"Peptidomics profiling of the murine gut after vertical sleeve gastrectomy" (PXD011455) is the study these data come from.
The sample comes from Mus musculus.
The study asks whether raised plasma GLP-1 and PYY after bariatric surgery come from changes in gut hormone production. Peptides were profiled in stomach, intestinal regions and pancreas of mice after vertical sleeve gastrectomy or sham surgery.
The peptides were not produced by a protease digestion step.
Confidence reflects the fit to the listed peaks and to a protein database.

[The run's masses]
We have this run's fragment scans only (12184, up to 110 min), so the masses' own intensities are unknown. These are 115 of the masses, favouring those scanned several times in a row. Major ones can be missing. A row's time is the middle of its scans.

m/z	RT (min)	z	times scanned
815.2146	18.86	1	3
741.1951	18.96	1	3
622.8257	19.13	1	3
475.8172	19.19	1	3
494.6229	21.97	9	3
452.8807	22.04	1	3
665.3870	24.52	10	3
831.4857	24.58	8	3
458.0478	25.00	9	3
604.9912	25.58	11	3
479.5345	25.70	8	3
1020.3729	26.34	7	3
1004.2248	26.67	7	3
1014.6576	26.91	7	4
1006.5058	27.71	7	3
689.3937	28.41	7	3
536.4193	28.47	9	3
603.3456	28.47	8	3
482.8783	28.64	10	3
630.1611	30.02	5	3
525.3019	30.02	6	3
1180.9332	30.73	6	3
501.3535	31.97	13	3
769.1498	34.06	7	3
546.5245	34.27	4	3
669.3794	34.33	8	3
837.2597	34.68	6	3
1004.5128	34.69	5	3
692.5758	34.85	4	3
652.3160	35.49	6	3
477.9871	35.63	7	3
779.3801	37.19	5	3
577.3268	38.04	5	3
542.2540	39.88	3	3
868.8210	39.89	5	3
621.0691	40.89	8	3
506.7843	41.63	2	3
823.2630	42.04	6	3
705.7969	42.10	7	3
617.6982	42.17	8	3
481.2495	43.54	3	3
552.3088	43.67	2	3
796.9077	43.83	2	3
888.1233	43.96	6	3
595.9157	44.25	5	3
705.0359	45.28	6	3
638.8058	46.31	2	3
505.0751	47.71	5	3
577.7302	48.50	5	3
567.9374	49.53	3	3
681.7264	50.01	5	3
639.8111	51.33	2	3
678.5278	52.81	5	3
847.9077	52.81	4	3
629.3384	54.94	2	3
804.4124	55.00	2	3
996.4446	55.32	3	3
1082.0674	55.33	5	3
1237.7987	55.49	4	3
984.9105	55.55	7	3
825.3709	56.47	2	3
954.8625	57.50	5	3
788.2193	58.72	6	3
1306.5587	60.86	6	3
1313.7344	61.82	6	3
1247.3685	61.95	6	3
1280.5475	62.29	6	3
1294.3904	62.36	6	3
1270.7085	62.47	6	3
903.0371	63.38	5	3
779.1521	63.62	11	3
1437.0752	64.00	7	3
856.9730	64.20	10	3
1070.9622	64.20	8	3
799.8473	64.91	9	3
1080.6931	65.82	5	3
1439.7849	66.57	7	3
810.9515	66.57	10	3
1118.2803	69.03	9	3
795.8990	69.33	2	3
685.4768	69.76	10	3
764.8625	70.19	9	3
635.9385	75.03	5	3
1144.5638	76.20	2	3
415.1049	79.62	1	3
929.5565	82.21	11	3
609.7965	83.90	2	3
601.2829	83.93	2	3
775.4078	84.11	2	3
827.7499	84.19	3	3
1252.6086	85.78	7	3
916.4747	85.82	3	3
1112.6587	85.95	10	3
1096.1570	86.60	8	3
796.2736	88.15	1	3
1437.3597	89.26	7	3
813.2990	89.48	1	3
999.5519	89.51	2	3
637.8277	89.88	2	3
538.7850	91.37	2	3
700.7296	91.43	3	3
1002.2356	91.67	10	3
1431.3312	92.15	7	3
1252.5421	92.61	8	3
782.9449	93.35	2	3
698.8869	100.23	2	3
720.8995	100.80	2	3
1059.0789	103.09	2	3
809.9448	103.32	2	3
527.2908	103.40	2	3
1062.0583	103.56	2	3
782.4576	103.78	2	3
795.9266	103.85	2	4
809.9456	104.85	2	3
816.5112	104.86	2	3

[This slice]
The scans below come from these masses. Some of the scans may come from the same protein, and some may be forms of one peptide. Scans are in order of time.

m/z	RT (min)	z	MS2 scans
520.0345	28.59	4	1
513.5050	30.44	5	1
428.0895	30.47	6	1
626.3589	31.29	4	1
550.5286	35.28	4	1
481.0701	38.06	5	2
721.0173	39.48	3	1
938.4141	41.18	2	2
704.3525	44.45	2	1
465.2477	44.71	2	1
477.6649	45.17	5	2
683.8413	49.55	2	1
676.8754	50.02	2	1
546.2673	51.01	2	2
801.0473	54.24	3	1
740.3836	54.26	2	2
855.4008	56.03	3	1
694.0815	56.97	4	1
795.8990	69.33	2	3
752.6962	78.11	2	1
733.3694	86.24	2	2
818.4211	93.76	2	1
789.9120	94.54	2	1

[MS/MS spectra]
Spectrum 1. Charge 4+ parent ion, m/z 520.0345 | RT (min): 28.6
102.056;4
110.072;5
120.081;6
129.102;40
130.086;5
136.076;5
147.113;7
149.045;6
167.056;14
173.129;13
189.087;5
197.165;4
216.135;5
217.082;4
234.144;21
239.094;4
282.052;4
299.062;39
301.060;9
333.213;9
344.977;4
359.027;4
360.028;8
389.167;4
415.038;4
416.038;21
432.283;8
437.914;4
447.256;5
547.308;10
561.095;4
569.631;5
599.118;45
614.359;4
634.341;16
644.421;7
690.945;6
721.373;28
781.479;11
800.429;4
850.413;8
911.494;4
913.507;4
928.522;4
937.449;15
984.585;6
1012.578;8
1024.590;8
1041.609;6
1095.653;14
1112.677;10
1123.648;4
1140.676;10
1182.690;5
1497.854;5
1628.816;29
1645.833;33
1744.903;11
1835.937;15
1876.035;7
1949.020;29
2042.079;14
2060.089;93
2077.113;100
Peak annotations: y1 +K at 147.113; y2 +S at 234.144; y3 +V at 333.213; y4 +V at 432.283; y5 +D at 547.308; y6 +S at 634.341; y7 +S at 721.373; y8 +E at 850.413; y9 +S at 937.449; y16+++ at 569.631; y17 +E at 1835.937; y18 +I at 1949.020; b7 at 800.429; b8 +K at 928.522; b9 +L at 1041.609; b10 +V at 1140.676; b11++ +S at 614.359; b15 at 1645.833; b16 +V at 1744.903; y1-H2O at 129.102; y1-NH3 at 130.086; y2-H2O at 216.135; b8-NH3 at 911.494; b9-NH3 at 1024.590; b10-NH3 at 1123.648; b15-NH3 at 1628.816; a10 at 1112.677; precursor at 2077.113; internal SSDV at 389.167; imm. E at 102.056
Peptide call: KIETRDGKLVSESSDVVSK (confidence 0.99)
Protein: Keratin, type II cytoskeletal 8 (Krt8, P11679) (or a close relative)

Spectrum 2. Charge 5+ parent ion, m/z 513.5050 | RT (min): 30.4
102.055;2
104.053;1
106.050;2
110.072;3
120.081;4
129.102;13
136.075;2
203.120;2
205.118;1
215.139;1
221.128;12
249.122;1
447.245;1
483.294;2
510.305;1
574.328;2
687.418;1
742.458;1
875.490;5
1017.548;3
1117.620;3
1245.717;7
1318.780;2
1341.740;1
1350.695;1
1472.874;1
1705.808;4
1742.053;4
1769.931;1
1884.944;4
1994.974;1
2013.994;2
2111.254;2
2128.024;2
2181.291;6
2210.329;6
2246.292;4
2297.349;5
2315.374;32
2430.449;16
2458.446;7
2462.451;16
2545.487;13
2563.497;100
Peak annotations: y1 +S at 106.050; y2 +V at 205.118; y8 at 875.490; y10 +IE at 1117.620; y11 +K at 1245.717; y13 +VK at 1472.874; y16 +AVV at 1742.053; y21 at 2315.374; y22 +F at 2462.451; b2 +TF at 249.122; b8++ at 447.245; b12 at 1318.780; b20 at 2246.292; b22 +LV at 2458.446; y4-NH3++ at 215.139; y20-H2O at 2210.329; y21-H2O at 2297.349; a2 at 221.128; a22 at 2430.449; precursor at 2563.497; imm. E at 102.055; imm. F at 120.081
Peptide call: TFSRTTKAVVVKKIETRDGKLVS (confidence 0.99)
Protein: Keratin, type II cytoskeletal 8 (Krt8, P11679) (or a close relative)

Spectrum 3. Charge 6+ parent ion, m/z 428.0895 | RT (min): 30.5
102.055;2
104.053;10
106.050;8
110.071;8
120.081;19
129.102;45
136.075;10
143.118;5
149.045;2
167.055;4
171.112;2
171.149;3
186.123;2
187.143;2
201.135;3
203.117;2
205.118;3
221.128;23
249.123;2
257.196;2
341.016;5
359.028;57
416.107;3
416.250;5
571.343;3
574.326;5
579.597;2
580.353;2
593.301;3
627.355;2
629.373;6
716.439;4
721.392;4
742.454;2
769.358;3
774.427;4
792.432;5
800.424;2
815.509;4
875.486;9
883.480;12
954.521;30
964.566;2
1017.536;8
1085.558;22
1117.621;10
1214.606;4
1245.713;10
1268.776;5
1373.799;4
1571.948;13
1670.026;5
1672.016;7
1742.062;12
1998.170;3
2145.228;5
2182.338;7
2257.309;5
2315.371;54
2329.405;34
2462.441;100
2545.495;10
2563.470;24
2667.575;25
Same neutral mass as scan 2, at another charge and at about the same time. Shared peaks include scan 2's y1, y2, y8, y10, y11, y16, y21 and y22.
Peak annotations: y1 +S at 106.050; y2 +V at 205.118; y8 at 875.486; y10 +IE at 1117.621; y11 +K at 1245.713; y12 +K at 1373.799; y14 +VV at 1571.948; y16 +AV at 1742.062; y21 at 2315.371; y22 +F at 2462.441; b2 +TF at 249.123; b5 +SRT at 593.301; b17-H2O++ at 964.566; a2 at 221.128; imm. E at 102.055; imm. F at 120.081
Peptide call: TFSRTTKAVVVKKIETRDGKLVS (confidence 0.99)
Protein: Keratin, type II cytoskeletal 8 (Krt8, P11679) (or a close relative)

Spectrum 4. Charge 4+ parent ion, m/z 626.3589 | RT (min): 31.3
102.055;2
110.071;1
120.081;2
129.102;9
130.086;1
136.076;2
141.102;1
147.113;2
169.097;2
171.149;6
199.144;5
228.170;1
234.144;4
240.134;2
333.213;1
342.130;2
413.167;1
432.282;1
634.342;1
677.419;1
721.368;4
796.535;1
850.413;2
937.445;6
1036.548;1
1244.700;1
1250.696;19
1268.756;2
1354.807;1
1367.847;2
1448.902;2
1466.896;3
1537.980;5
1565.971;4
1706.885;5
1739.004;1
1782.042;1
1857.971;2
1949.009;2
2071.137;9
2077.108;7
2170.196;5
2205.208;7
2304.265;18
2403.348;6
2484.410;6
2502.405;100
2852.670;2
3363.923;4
Against scan 1, the neutral mass is about 425.30 Da heavier. Shared peaks include scan 1's y2, y3, y4, y6, y7, y8, y9 and y18. Shifted by that mass: scan 1's b9 to 1466.896 (b13 here), b10 to 1565.971 (b14 here), b15 to 2071.137 (b19 here), b16 to 2170.196 (b20 here).
Peak annotations: y1 +K at 147.113; y2 +S at 234.144; y3 +V at 333.213; y4 +V at 432.282; y6 +SD at 634.342; y7 +S at 721.368; y8 +E at 850.413; y9 +S at 937.445; y16 at 1706.885; y18 +IE at 1949.009; y19 +K at 2077.108; y20 +K at 2205.208; y21 +V at 2304.265; y22 +V at 2403.348; b2 +VV at 199.144; b7 at 796.535; b12++ at 677.419; b13 +L at 1466.896; b14 +V at 1565.971; b16 +SE at 1782.042; b19 +SSD at 2071.137; b20 +V at 2170.196; y1-H2O at 129.102; y1-NH3 at 130.086; b13-H2O at 1448.902; a2 at 171.149; a14 at 1537.980; precursor at 2502.405; imm. E at 102.055
Peptide call: VVVKKIETRDGKLVSESSDVVSK (confidence 0.99)
Protein: Keratin, type II cytoskeletal 8 (Krt8, P11679) (or a close relative)

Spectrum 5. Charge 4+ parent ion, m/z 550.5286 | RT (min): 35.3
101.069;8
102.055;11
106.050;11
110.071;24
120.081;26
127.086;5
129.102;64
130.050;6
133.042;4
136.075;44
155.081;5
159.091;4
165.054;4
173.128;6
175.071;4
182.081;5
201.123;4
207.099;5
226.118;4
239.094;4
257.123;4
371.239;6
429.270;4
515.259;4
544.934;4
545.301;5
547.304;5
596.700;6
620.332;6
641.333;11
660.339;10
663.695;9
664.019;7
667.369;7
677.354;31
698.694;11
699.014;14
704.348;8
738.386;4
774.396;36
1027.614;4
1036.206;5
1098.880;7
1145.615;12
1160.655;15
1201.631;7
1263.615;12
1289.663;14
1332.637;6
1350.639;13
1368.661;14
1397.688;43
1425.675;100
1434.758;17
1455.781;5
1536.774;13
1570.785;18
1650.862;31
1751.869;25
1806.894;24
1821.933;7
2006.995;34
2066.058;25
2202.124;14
Peak annotations: y1 +S at 106.050; y6 at 620.332; y7 +G at 677.354; y8 +P at 774.396; b13 at 1368.661; b14 +G at 1425.675; b18 at 1806.894; b20 +IS at 2006.995; b21+++ +S at 698.694; y2-H2O at 175.071; y7-NH3 at 660.339; b12-H2O at 1263.615; b13-H2O at 1350.639; b14-H2O++ at 704.348; a14 at 1397.688; internal PGA at 226.118; imm. F at 120.081
Peptide call: SGPRAFSSRSFTSGPGARISSS (confidence 0.90)
Protein: Keratin, type II cytoskeletal 8 (Krt8, P11679) (or a close relative)

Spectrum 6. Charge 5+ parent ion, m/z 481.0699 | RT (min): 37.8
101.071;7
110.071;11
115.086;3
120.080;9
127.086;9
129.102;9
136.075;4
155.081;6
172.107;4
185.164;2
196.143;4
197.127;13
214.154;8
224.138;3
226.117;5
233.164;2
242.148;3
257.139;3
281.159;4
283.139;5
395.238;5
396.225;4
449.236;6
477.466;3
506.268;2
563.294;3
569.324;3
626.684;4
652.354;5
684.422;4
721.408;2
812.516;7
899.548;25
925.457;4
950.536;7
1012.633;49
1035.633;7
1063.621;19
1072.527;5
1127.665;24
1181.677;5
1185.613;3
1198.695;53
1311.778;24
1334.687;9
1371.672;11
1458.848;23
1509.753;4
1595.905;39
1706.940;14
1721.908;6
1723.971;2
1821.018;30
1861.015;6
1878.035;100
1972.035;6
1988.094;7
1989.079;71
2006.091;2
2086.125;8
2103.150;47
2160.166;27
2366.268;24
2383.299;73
Peak annotations: y5 at 684.422; y6 +K at 812.516; y7 +S at 899.548; y8 +L at 1012.633; y9 +D at 1127.665; y10 +A at 1198.695; y11 +I at 1311.778; y12 +F at 1458.848; y13 +H at 1595.905; y14 +Q at 1723.971; y15 +P at 1821.018; y16 +G at 1878.035; y16+++ at 626.684; y17 +Q at 2006.091; y18 +P at 2103.150; y19 +G at 2160.166; b2 +QL at 242.148; b4 +GP at 396.225; y10-NH3 at 1181.677; y12-NH3++ at 721.408; y14-NH3 at 1706.940; y16-NH3 at 1861.015; y17-H2O at 1988.094; y17-NH3 at 1989.079; y18-NH3 at 2086.125; b2-H2O at 224.138; b3-H2O at 281.159; b5-H2O at 506.268; b6-H2O at 563.294; b9-H2O at 925.457; b10-H2O at 1072.527; b11-H2O at 1185.613; b13-H2O at 1371.672; a1 at 101.071; a2 at 214.154; precursor-H2O^5 at 477.466; internal GP-CO at 127.086; internal GP at 155.081; internal PQ at 226.117; internal GPQ at 283.139; imm. H at 110.071; imm. F at 120.080
Peptide call: QLGPQGPQHFIADLSKKQRPR (confidence 0.99)
Protein: Gastrin (Gast, P48757)

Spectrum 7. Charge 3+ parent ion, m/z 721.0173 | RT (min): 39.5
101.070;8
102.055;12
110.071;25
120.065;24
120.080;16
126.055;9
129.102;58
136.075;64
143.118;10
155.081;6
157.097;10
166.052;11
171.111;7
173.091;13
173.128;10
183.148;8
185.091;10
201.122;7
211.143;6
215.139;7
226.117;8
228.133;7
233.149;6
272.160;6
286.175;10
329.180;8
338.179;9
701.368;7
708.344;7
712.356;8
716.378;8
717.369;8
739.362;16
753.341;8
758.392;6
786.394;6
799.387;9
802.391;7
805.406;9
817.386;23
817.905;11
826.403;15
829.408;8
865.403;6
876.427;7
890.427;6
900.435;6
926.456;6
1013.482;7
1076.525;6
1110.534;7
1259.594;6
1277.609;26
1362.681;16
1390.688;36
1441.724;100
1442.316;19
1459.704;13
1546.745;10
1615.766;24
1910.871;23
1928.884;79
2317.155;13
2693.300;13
Peak annotations: y1 +T at 120.065; y2 +L at 233.149; b2 +SI at 201.122; b3 +H at 338.179; b10 at 1076.525; b13 +SGG at 1277.609; b14 +L at 1390.688; b15++ +S at 739.362; b17++ +SS at 826.403; b20 +YGG at 1928.884; y1-H2O at 102.055; y2-H2O at 215.139; y3-H2O at 272.160; y4-H2O at 329.180; y8-H2O at 753.341; b13-H2O at 1259.594; b15-H2O at 1459.704; b16-H2O at 1546.745; b17-H2O++ at 817.386; b20-H2O at 1910.871; a2 at 173.128; internal GL-CO at 143.118; internal GL at 171.111; internal GGL at 228.133; imm. H at 110.071; imm. Y at 136.075
Peptide call: SIHTKTTSGYSGGLSSSYGGLT (confidence 0.90)
Protein: Keratin, type II cytoskeletal 8 (Krt8, P11679) (or a close relative)

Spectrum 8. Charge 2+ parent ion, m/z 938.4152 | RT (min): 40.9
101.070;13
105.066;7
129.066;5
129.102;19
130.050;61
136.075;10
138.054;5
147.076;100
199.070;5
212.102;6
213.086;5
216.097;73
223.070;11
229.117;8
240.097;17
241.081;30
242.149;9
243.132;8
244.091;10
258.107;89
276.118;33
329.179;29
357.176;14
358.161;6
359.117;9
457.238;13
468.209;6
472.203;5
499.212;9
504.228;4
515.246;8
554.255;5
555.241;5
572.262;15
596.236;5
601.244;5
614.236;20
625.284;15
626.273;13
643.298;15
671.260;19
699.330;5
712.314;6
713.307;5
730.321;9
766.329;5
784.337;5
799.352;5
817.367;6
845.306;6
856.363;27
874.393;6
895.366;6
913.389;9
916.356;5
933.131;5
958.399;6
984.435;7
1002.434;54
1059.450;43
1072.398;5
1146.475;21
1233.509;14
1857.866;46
Peak annotations: y1 +Q at 147.076; y2 +E at 276.118; y4 +DL at 504.228; y9 at 1002.434; y10 +G at 1059.450; y11 +S at 1146.475; y12 +S at 1233.509; b2 +SQ at 216.097; b3 +L at 329.179; b4 +Q at 457.238; b5 +D at 572.262; b6 +A at 643.298; b7 +S at 730.321; b8 +S at 817.367; b9 +G at 874.393; y1-H2O at 129.066; y1-NH3 at 130.050; y2-H2O at 258.107; y9-H2O at 984.435; b2-NH3 at 199.070; b5-H2O at 554.255; b5-NH3 at 555.241; b6-H2O at 625.284; b6-NH3 at 626.273; b7-H2O at 712.314; b7-NH3 at 713.307; b8-H2O at 799.352; b9-H2O at 856.363; internal GPG at 212.102; internal DL at 229.117; internal QL at 242.149; internal LE at 243.132; internal QD at 244.091; internal LQD at 357.176; internal EDL at 358.161; internal NED at 359.117; internal NEDL at 472.203; internal PGTNE at 499.212; internal PGTNED at 614.236; imm. Q at 101.070
Peptide call: SQLQDASSGPGTNEDLEQ (confidence 0.99)
Protein: Gastrin (Gast, P48757)

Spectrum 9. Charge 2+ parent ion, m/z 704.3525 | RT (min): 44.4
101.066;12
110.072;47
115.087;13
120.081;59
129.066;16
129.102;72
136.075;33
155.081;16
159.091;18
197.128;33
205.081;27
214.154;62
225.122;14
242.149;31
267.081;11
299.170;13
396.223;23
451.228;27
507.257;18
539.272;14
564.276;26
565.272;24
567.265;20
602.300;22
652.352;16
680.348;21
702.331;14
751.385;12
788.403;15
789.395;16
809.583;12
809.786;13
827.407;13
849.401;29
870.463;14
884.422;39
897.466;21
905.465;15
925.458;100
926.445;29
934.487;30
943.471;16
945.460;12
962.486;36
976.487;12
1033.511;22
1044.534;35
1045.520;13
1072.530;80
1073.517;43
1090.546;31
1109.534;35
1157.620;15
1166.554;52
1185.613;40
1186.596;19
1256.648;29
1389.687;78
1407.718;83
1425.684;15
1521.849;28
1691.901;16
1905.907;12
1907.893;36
Against scan 6, this peptide measures about 993.62 Da lighter. Recurring here: scan 6's b2 and b4. Moved by the same mass: that scan's y15 to 827.407 (y7 here), y16 to 884.422 (y8 here), y18 to 1109.534 (y10 here), y19 to 1166.554 (y11 here).
Peak annotations: y2 +AD at 205.081; y7 at 827.407; y8 +G at 884.422; y10 +PQ at 1109.534; y11 +G at 1166.554; b2 +QL at 242.149; b3 +G at 299.170; b4 +P at 396.223; b9 at 943.471; b10 +F at 1090.546; b2-NH3 at 225.122; b5-NH3 at 507.257; b6-NH3 at 564.276; b8-H2O at 788.403; b9-H2O at 925.458; b9-NH3 at 926.445; b10-H2O at 1072.530; b10-NH3 at 1073.517; b11-H2O at 1185.613; b11-NH3 at 1186.596; b12-H2O at 1256.648; a2 at 214.154; internal GP at 155.081; imm. H at 110.072; imm. F at 120.081
Peptide call: QLGPQGPQHFIAD (confidence 0.99)
Protein: Gastrin (Gast, P48757)

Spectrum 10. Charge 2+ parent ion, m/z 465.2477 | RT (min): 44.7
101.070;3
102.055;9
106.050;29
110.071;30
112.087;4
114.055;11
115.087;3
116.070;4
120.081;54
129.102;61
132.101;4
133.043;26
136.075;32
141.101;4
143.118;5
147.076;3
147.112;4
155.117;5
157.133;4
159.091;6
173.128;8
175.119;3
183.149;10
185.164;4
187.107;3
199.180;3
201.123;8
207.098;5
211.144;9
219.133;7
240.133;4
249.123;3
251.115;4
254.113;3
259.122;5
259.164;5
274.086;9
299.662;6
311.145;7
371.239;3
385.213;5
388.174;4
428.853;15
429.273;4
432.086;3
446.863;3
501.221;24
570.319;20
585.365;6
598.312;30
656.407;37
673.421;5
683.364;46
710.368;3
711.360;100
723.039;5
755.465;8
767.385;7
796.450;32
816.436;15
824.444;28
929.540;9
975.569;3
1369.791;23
Peak annotations: y1 +S at 106.050; y2 +I at 219.133; y4 +PL at 429.273; y5 +R at 585.365; y6 +A at 656.407; y7 +C[Carbamidomethyl] at 816.436; b1 +[Acetyl]-A at 114.055; b2 +C[Carbamidomethyl] at 274.086; b4 +AR at 501.221; b4++ at 251.115; b6 +PL at 711.360; b7 +I at 824.444; y2-H2O at 201.123; a6 at 683.364; a7 at 796.450; internal C[Carbamidomethyl]AR at 388.174; imm. R-NH3 at 112.087; imm. C(cam) at 133.043
Peptide call: [Acetyl]-AC[Carbamidomethyl]ARPLIS (confidence 0.95)
Protein: Large ribosomal subunit protein uL4 (Rpl4, Q9D8E6)

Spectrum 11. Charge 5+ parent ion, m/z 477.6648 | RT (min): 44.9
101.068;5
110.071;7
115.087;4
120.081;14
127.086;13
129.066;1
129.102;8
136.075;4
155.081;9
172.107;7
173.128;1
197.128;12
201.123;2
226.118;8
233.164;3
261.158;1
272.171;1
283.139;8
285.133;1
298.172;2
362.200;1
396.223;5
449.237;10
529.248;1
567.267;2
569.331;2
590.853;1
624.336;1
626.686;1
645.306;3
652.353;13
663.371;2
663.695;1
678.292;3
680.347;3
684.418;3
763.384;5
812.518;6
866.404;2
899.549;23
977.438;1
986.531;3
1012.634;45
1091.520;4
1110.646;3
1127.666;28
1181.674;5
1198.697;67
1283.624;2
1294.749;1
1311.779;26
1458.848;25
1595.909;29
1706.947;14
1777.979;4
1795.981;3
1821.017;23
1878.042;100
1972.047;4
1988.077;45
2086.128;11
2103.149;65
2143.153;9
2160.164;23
Compared with scan 6, the neutral mass is about 17.03 Da lighter. Shared peaks include that scan's y11, y12, y13, y15, y16, y16+++, y18 and y19.
Peak annotations: y2 +PR at 272.171; y5 +KQR at 684.418; y6 +K at 812.518; y7 +S at 899.549; y8 +L at 1012.634; y9 +D at 1127.666; y10 +A at 1198.697; y11 +I at 1311.779; y12 +F at 1458.848; y13 +H at 1595.909; y15 +PQ at 1821.017; y16 +G at 1878.042; y16+++ at 626.686; y18 +PQ at 2103.149; y19 +G at 2160.164; y10-NH3 at 1181.674; y10-H2O++ at 590.853; y11-NH3 at 1294.749; y14-NH3 at 1706.947; y17-H2O at 1988.077; y18-NH3 at 2086.128; y19-NH3 at 2143.153; a2 at 197.128; internal GP-CO at 127.086; internal GP at 155.081; internal LS-CO at 173.128; internal LS at 201.123; internal PQ at 226.118; internal FI-CO at 233.164; internal FI at 261.158; internal GPQ at 283.139; internal HF at 285.133; internal LGPQ at 396.223; internal PQGPQH at 645.306; imm. H at 110.071; imm. F at 120.081
Peptide call: [Gln->pyro-Glu]-QLGPQGPQHFIADLSKKQRPR (confidence 0.99)
Protein: Gastrin (Gast, P48757)

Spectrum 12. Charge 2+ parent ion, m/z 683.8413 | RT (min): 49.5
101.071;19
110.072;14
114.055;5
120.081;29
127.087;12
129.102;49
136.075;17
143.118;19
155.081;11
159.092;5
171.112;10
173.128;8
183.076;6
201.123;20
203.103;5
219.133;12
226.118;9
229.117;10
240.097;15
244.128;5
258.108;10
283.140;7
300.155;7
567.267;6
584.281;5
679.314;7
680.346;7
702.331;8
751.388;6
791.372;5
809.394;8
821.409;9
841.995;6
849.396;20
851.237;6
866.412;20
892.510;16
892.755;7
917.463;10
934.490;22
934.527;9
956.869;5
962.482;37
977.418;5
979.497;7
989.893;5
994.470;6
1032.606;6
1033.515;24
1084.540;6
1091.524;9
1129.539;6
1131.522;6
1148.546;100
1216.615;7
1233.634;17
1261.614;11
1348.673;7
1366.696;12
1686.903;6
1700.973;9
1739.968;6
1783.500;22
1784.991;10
Peak annotations: y2 +LS at 219.133; y10 at 1084.540; b2 +GP at 155.081; b3 +Q at 283.140; b7 at 702.331; b8 +F at 849.396; b9 +I at 962.482; b10 +A at 1033.515; b11 +D at 1148.546; y2-H2O at 201.123; b11-NH3 at 1131.522; a2 at 127.087; a9 at 934.490; internal IAD at 300.155; imm. Q at 101.071; imm. H at 110.072; imm. F at 120.081
Peptide call: GPQGPQHFIADLS (confidence 0.99)
Protein: Gastrin (Gast, P48757)

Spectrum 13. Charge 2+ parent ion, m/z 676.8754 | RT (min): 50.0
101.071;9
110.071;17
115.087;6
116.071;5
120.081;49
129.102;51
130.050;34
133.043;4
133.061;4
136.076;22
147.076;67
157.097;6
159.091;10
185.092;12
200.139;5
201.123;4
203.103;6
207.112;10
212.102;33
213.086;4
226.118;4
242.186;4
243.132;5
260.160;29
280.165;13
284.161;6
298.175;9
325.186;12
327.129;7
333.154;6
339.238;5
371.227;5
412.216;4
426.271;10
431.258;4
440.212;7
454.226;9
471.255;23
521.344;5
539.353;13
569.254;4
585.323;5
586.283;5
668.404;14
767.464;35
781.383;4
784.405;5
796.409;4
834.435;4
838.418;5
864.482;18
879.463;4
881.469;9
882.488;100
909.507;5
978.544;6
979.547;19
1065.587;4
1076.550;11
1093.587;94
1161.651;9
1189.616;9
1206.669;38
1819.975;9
Peak annotations: y1 +Q at 147.076; y2 +I at 260.160; y4 +PN at 471.255; y5 +D at 586.283; b2 +SP at 185.092; b3 +L at 298.175; b4 +K at 426.271; b5 +L at 539.353; b7 +EV at 767.464; b8 +D at 882.488; b9 +P at 979.547; b10 +N at 1093.587; b11 +I at 1206.669; y1-NH3 at 130.050; y2-NH3 at 243.132; y4-NH3 at 454.226; y5-NH3 at 569.254; b3-H2O at 280.165; b5-H2O at 521.344; b8-H2O at 864.482; b10-NH3 at 1076.550; a2 at 157.097; a10 at 1065.587; internal PN at 212.102; internal DP at 213.086; internal LK at 242.186; internal PNI at 325.186; internal DPN at 327.129; internal PLK at 339.238; internal KLE at 371.227; internal DPNI at 440.212; imm. Q at 101.071
Peptide call: SPLKLEVDPNIQ (confidence 0.99)
Protein: Keratin, type II cytoskeletal 8 (Krt8, P11679) (or a close relative)

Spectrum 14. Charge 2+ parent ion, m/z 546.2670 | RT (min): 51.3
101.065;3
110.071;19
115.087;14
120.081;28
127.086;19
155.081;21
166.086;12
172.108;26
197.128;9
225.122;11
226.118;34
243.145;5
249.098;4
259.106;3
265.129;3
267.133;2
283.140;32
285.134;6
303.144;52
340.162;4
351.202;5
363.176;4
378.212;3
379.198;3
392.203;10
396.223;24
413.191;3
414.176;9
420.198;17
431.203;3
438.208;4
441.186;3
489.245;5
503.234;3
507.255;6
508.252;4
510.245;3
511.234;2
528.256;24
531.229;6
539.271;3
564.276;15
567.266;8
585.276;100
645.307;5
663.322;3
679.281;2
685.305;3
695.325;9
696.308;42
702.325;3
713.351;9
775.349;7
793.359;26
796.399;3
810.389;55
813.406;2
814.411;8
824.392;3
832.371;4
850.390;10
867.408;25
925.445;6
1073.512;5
Against scan 11, the neutral mass is about 1292.77 Da lighter. Shifted by that mass: that scan's y12 to 166.086 (y1 here), y13 to 303.144 (y2 here), y15 to 528.256 (y4 here), y16 to 585.276 (y5 here), y18 to 810.389 (y7 here).
Peak annotations: y1 +F at 166.086; y2 +H at 303.144; y3 +Q at 431.203; y4 +P at 528.256; y5 +G at 585.276; y7 +PQ at 810.389; y8 +G at 867.408; b2 +[Gln->pyro-Glu]-QL at 225.122; b4 +GP at 379.198; b5 +Q at 507.255; b6 +G at 564.276; y2-H2O at 285.134; y3-H2O at 413.191; y3-NH3 at 414.176; y4-H2O at 510.245; y4-NH3 at 511.234; y6-NH3 at 696.308; y7-NH3 at 793.359; y8-NH3 at 850.390; b5-H2O at 489.245; a2 at 197.128; a4 at 351.202; internal GP-CO at 127.086; internal GP at 155.081; internal PQ at 226.118; internal GPQ at 283.140; internal GPQG at 340.162; internal PQH at 363.176; internal LGPQ at 396.223; internal GPQH at 420.198; internal PQGPQ at 508.252; internal PQGPQH at 645.307; imm. H at 110.071; imm. F at 120.081
Peptide call: [Gln->pyro-Glu]-QLGPQGPQHF (confidence 0.99)
Protein: Gastrin (Gast, P48757)

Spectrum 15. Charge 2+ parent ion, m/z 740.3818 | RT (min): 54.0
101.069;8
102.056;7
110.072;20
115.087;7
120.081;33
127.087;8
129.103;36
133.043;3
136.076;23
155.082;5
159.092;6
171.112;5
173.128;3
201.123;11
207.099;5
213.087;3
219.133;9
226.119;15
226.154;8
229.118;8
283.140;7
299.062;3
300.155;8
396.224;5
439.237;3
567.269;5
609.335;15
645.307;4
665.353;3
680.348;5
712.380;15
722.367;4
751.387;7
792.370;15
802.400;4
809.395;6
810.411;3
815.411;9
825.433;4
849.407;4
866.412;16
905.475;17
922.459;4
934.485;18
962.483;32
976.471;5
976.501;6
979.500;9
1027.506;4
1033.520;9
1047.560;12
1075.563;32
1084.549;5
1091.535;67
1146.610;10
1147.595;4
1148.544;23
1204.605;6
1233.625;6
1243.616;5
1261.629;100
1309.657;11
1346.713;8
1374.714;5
Against scan 12, the neutral mass is about 113.08 Da heavier. The peaks in common include that scan's y2 and y10. Moved by the same mass: that scan's b3 to 396.224 (b4 here), b7 to 815.411 (b8 here), b8 to 962.483 (b9 here), b9 to 1075.563 (b10 here), b10 to 1146.610 (b11 here).
Peak annotations: y2 +LS at 219.133; y6 at 665.353; y7 +H at 802.400; y9 +PQ at 1027.506; y10 +G at 1084.549; y12 +PQ at 1309.657; b2 +LG at 171.112; b4 +PQ at 396.224; b8 at 815.411; b9 +F at 962.483; b10 +I at 1075.563; b11 +A at 1146.610; b12 +D at 1261.629; b13 +L at 1374.714; y2-H2O at 201.123; b12-H2O at 1243.616; a9 at 934.485; a13 at 1346.713; internal GPQ at 283.140; internal IAD at 300.155; internal PQGPQH at 645.307; imm. Q at 101.069; imm. H at 110.072; imm. F at 120.081
Peptide call: LGPQGPQHFIADLS (confidence 0.99)
Protein: Gastrin (Gast, P48757)

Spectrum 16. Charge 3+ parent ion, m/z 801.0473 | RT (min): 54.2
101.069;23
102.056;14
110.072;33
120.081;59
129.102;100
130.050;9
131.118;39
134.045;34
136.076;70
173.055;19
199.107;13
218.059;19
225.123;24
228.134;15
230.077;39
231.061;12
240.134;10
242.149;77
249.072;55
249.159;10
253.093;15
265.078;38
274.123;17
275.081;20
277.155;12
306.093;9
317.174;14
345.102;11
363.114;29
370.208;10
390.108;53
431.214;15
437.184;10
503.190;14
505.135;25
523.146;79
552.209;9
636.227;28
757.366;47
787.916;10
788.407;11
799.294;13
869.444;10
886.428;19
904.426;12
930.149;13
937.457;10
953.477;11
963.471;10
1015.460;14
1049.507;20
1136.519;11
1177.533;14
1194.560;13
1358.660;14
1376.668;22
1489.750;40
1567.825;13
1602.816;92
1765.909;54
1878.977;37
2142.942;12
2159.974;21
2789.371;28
Peak annotations: y1 +D at 134.045; y2 +D at 249.072; y3 +G at 306.093; y4 +G at 363.114; y5 +C[Carbamidomethyl] at 523.146; y6 +L at 636.227; y7 +Y at 799.294; y19 at 2159.974; b2 +IQ at 242.149; b3 +Q at 370.208; b8 at 886.428; b9 +Y at 1049.507; b10 +Q at 1177.533; b12 +KA at 1376.668; b13 +L at 1489.750; b15 +LY at 1765.909; b16 +L at 1878.977; y2-H2O at 231.061; y4-H2O at 345.102; y5-H2O at 505.135; y19-NH3 at 2142.942; b2-NH3 at 225.123; b12-H2O at 1358.660; internal GD at 173.055; internal C[Carbamidomethyl]G at 218.059; internal GGD at 230.077; internal LY-CO at 249.159; internal LC[Carbamidomethyl] at 274.123; internal C[Carbamidomethyl]GG at 275.081; internal LY at 277.155; internal C[Carbamidomethyl]GGD at 390.108; internal YLC[Carbamidomethyl] at 437.184; imm. Q at 101.069; imm. Y at 136.076
Peptide call: IQQDTKGDYQKALLYLC[Carbamidomethyl]GGDD (confidence 0.99)
Protein: Annexin A2 (Anxa2, P07356)

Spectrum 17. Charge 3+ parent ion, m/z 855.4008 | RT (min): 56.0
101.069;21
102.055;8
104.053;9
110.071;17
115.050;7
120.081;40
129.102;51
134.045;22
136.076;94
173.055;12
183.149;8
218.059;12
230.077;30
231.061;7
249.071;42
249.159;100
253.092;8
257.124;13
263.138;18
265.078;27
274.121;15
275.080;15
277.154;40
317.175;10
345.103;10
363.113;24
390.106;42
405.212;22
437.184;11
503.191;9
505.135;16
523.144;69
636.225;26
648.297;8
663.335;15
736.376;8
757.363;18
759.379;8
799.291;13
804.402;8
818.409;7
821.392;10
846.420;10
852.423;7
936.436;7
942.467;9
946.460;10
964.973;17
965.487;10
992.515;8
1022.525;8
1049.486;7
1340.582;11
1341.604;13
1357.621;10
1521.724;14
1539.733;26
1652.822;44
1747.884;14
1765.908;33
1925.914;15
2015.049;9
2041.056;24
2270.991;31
Relative to scan 16, this peptide measures about 163.06 Da heavier. Shared peaks include scan 16's y1, y2, y4, y5, y6 and y7. Moved by the same mass: scan 16's b2 to 405.212 (b3 here), b8 to 1049.486 (b9 here), b12 to 1539.733 (b13 here), b13 to 1652.822 (b14 here).
Peak annotations: y1 +D at 134.045; y2 +D at 249.071; y4 +GG at 363.113; y5 +C[Carbamidomethyl] at 523.144; y6 +L at 636.225; y7 +Y at 799.291; b2 +YI at 277.154; b3 +Q at 405.212; b5 +QD at 648.297; b9 at 1049.486; b13 at 1539.733; b14 +L at 1652.822; b15 +L at 1765.908; y2-H2O at 231.061; y4-H2O at 345.103; y5-H2O at 505.135; b13-H2O at 1521.724; b14-NH3++ at 818.409; b15-H2O at 1747.884; a2 at 249.159; internal GG at 115.050; internal GD at 173.055; internal C[Carbamidomethyl]G at 218.059; internal GGD at 230.077; internal QQ at 257.124; internal LC[Carbamidomethyl] at 274.121; internal C[Carbamidomethyl]GG at 275.080; internal C[Carbamidomethyl]GGD at 390.106; internal YLC[Carbamidomethyl] at 437.184; imm. Y at 136.076
Peptide call: YIQQDTKGDYQKALLYLC[Carbamidomethyl]GGDD (confidence 0.99)
Protein: Annexin A2 (Anxa2, P07356)

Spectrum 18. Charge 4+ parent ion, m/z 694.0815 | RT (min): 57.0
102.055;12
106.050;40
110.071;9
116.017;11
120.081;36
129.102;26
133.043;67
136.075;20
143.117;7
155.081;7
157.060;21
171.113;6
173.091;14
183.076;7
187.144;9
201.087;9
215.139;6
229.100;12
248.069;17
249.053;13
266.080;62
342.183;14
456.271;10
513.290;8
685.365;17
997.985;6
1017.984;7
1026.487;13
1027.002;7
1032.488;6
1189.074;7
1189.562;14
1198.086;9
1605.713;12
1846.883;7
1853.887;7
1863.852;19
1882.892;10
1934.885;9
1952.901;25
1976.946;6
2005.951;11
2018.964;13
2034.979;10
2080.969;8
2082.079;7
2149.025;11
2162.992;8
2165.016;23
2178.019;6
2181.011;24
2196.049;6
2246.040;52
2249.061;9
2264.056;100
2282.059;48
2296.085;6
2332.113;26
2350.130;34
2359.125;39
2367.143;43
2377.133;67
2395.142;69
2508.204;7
Peak annotations: y1 +S at 106.050; y2 +C[Carbamidomethyl] at 266.080; b2 +EA at 201.087; b16 at 1952.901; b17++ +V at 1026.487; b18 +E at 2181.011; b19 +T at 2282.059; b20 +L at 2395.142; b20++ at 1198.086; y2-H2O at 248.069; b2-H2O at 183.076; b15-H2O at 1863.852; b16-H2O at 1934.885; b17-NH3++ at 1017.984; b18-H2O at 2162.992; b19-H2O at 2264.056; b20-H2O at 2377.133; b20-H2O++ at 1189.074; b20-NH3++ at 1189.562; a1 at 102.055; a2 at 173.091; a20 at 2367.143; internal AV-CO at 143.117; internal AV at 171.113; internal TI-CO at 187.144; internal TI at 215.139; imm. H at 110.071; imm. F at 120.081; imm. C(cam) at 133.043
Peptide call: EASNC[Carbamidomethyl]FTIRHFENKFAVETLIC[Carbamidomethyl]S (confidence 0.90)
Protein: Integral membrane protein 2B (Itm2b, O89051)

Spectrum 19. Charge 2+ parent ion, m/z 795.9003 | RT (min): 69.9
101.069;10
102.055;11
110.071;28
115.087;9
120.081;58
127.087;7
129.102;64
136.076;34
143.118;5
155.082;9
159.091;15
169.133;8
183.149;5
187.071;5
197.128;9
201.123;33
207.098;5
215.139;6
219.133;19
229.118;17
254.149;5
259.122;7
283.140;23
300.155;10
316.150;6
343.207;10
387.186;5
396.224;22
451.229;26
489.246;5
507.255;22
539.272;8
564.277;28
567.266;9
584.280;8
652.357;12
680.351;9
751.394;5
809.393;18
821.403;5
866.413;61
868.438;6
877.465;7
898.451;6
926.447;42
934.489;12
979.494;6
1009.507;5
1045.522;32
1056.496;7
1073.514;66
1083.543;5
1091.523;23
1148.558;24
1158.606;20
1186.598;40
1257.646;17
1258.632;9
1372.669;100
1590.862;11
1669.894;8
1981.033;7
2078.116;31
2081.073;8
Against scan 15, this peptide measures about 111.04 Da heavier. Shared peaks include scan 15's y2. Moved by the same mass: that scan's b4 to 507.255 (b5 here), b8 to 926.447 (b9 here), b9 to 1073.514 (b10 here), b10 to 1186.598 (b11 here), b11 to 1257.646 (b12 here).
Peak annotations: y2 +LS at 219.133; b5 at 507.255; b6 +G at 564.277; b9 +PQH at 926.447; b10 +F at 1073.514; b11 +I at 1186.598; b12 +A at 1257.646; b13 +D at 1372.669; y2-H2O at 201.123; y3-H2O at 316.150; y4-H2O at 387.186; y9-H2O at 1009.507; b5-H2O at 489.246; b10-NH3 at 1056.496; a2 at 197.128; a3 at 254.149; a9 at 898.451; a10 at 1045.522; a11 at 1158.606; internal GP-CO at 127.087; internal GP at 155.082; internal AD at 187.071; internal DL at 229.118; internal GPQ at 283.140; internal IAD at 300.155; internal LGPQ at 396.224; imm. H at 110.071; imm. F at 120.081
Peptide call: [Gln->pyro-Glu]-QLGPQGPQHFIADLS (confidence 0.99)
Protein: Gastrin (Gast, P48757)

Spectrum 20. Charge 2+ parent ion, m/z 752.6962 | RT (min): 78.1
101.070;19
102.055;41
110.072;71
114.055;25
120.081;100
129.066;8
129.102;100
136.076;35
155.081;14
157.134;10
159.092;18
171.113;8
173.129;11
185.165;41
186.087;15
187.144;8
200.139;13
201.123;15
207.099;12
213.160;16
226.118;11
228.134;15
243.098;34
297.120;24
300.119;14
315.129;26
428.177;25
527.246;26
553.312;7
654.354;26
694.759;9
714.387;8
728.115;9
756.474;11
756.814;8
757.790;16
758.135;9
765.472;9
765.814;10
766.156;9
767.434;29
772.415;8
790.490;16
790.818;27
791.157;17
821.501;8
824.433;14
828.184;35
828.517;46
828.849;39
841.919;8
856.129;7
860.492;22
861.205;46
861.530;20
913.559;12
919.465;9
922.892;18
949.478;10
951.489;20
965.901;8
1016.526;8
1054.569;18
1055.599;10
Peak annotations: nothing assigned
Peptide call: not identified

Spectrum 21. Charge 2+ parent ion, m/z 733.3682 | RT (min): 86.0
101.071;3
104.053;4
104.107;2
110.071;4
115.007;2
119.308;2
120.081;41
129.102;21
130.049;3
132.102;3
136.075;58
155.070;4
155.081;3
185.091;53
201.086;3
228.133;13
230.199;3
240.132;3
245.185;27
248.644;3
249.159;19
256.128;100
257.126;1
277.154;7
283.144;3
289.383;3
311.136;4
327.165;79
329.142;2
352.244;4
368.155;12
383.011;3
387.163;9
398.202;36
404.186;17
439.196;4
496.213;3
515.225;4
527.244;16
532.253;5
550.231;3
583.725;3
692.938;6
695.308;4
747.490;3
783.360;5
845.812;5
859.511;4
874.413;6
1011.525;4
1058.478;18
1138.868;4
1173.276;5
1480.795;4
Peak annotations: y1 +L at 132.102; y2 +L at 245.185; b2 +[Acetyl]-AA at 185.091; b3 +A at 256.128; b4 +A at 327.165; b5 +A at 398.202; b6 +E at 527.244; b8 +QQ at 783.360; b10 +QF at 1058.478; a3 at 228.133; internal AE at 201.086; internal YL-CO at 249.159; internal YL at 277.154; internal FY-CO at 283.144; internal FY at 311.136; internal AEQ at 329.142; internal QFY at 439.196; internal QQQF at 532.253; imm. Q at 101.071; imm. F at 120.081; imm. Y at 136.075
Peptide call: [Acetyl]-AAAAAEQQQFYLL (confidence 0.99)
Protein: Importin-5 (Ipo5, Q8BKC5)

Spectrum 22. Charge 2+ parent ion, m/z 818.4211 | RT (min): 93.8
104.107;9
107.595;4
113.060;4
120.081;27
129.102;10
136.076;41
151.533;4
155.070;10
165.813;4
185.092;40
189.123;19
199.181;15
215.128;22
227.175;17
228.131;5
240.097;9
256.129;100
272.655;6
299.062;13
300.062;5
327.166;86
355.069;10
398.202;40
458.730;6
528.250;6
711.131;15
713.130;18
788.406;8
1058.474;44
Against scan 21, this peptide measures about 170.11 Da heavier. The peaks in common include that scan's b2, b3, b4 and b5.
Peak annotations: y2 +LG at 189.123; b2 +[Acetyl]-AA at 185.092; b3 +A at 256.129; b4 +A at 327.166; b5 +A at 398.202; a3 at 228.131; internal LL-CO at 199.181; internal LL at 227.175; imm. F at 120.081; imm. Y at 136.076
Peptide call: [Acetyl]-AAAAAEQQQFYLLLG (confidence 0.90)
Protein: Importin-5 (Ipo5, Q8BKC5)

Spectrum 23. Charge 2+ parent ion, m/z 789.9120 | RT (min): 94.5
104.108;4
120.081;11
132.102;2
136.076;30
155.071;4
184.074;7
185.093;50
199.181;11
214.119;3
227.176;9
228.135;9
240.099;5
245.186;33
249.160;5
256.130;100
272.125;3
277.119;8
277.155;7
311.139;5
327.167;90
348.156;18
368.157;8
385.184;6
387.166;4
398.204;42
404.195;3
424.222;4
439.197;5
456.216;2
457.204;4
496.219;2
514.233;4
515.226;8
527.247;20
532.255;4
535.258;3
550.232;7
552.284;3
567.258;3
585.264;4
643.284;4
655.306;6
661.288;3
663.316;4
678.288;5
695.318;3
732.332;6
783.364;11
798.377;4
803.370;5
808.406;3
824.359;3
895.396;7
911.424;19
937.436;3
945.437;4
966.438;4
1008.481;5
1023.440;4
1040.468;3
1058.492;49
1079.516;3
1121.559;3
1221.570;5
Against scan 22, the neutral mass is about 57.02 Da lighter. Recurring here: scan 22's b2, b3, b4 and b5. Moved by the same mass: that scan's y2 to 132.102 (y1 here).
Peak annotations: y1 +L at 132.102; y2 +L at 245.186; b2 +[Acetyl]-AA at 185.093; b3 +A at 256.130; b4 +A at 327.167; b5 +A at 398.204; b6 +E at 527.247; b7 +Q at 655.306; b8 +Q at 783.364; b9 +Q at 911.424; b10 +F at 1058.492; y2-H2O at 227.176; a3 at 228.135; internal AAA at 214.119; internal YL-CO at 249.160; internal AAE at 272.125; internal YL at 277.155; internal FY at 311.139; internal QQQ at 385.184; internal QQF at 404.195; internal FYL at 424.222; internal QFY at 439.197; internal AEQQ at 457.204; internal QQQF at 532.255; internal QFYL at 552.284; internal QQFY at 567.258; imm. F at 120.081; imm. Y at 136.076
Peptide call: [Acetyl]-AAAAAEQQQFYLLL (confidence 0.99)
Protein: Importin-5 (Ipo5, Q8BKC5)

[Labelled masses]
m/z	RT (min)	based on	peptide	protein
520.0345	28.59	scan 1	KIETRDGKLVSESSDVVSK	Krt8 (or a close relative)
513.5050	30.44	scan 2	TFSRTTKAVVVKKIETRDGKLVS	Krt8 (or a close relative)
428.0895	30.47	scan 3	TFSRTTKAVVVKKIETRDGKLVS	Krt8 (or a close relative)
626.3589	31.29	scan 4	VVVKKIETRDGKLVSESSDVVSK	Krt8 (or a close relative)
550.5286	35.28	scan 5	SGPRAFSSRSFTSGPGARISSS	Krt8 (or a close relative)
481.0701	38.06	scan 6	QLGPQGPQHFIADLSKKQRPR	Gast
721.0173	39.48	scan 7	SIHTKTTSGYSGGLSSSYGGLT	Krt8 (or a close relative)
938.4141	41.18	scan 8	SQLQDASSGPGTNEDLEQ	Gast
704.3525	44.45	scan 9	QLGPQGPQHFIAD	Gast
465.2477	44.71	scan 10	[Acetyl]-AC[Carbamidomethyl]ARPLIS	Rpl4
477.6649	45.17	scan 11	[Gln->pyro-Glu]-QLGPQGPQHFIADLSKKQRPR	Gast
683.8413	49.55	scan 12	GPQGPQHFIADLS	Gast
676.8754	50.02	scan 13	SPLKLEVDPNIQ	Krt8 (or a close relative)
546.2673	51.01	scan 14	[Gln->pyro-Glu]-QLGPQGPQHF	Gast
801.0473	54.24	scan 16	IQQDTKGDYQKALLYLC[Carbamidomethyl]GGDD	Anxa2
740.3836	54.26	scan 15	LGPQGPQHFIADLS	Gast
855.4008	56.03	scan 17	YIQQDTKGDYQKALLYLC[Carbamidomethyl]GGDD	Anxa2
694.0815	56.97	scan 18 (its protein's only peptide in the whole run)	EASNC[Carbamidomethyl]FTIRHFENKFAVETLIC[Carbamidomethyl]S	Itm2b (rests on one peptide)
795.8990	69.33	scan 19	[Gln->pyro-Glu]-QLGPQGPQHFIADLS	Gast
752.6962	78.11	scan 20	unknown	-
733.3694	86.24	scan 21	[Acetyl]-AAAAAEQQQFYLL	Ipo5
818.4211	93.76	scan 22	[Acetyl]-AAAAAEQQQFYLLLG	Ipo5
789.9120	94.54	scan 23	[Acetyl]-AAAAAEQQQFYLLL	Ipo5

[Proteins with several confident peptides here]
- Scans 1, 2, 3, 4, 5, 7 and 13: 6 peptides of Keratin, type II cytoskeletal 8 (Krt8, P11679). These scans cover residues 15-36, 80-91, 416-437 and 460-490 of its 490 residues.
- Scans 6, 8, 9, 11, 12, 14, 15 and 19: 7 peptides of Gastrin (Gast, P48757). These scans cover residues 27-44 and 59-79 of its 101 residues.
- Scans 16 and 17: 2 peptides of Annexin A2 (Anxa2, P07356). These scans cover residues 318-339 of its 339 residues.
- Scans 21, 22 and 23: 3 peptides of Importin-5 (Ipo5, Q8BKC5). These scans cover residues 2-16 of its 1097 residues.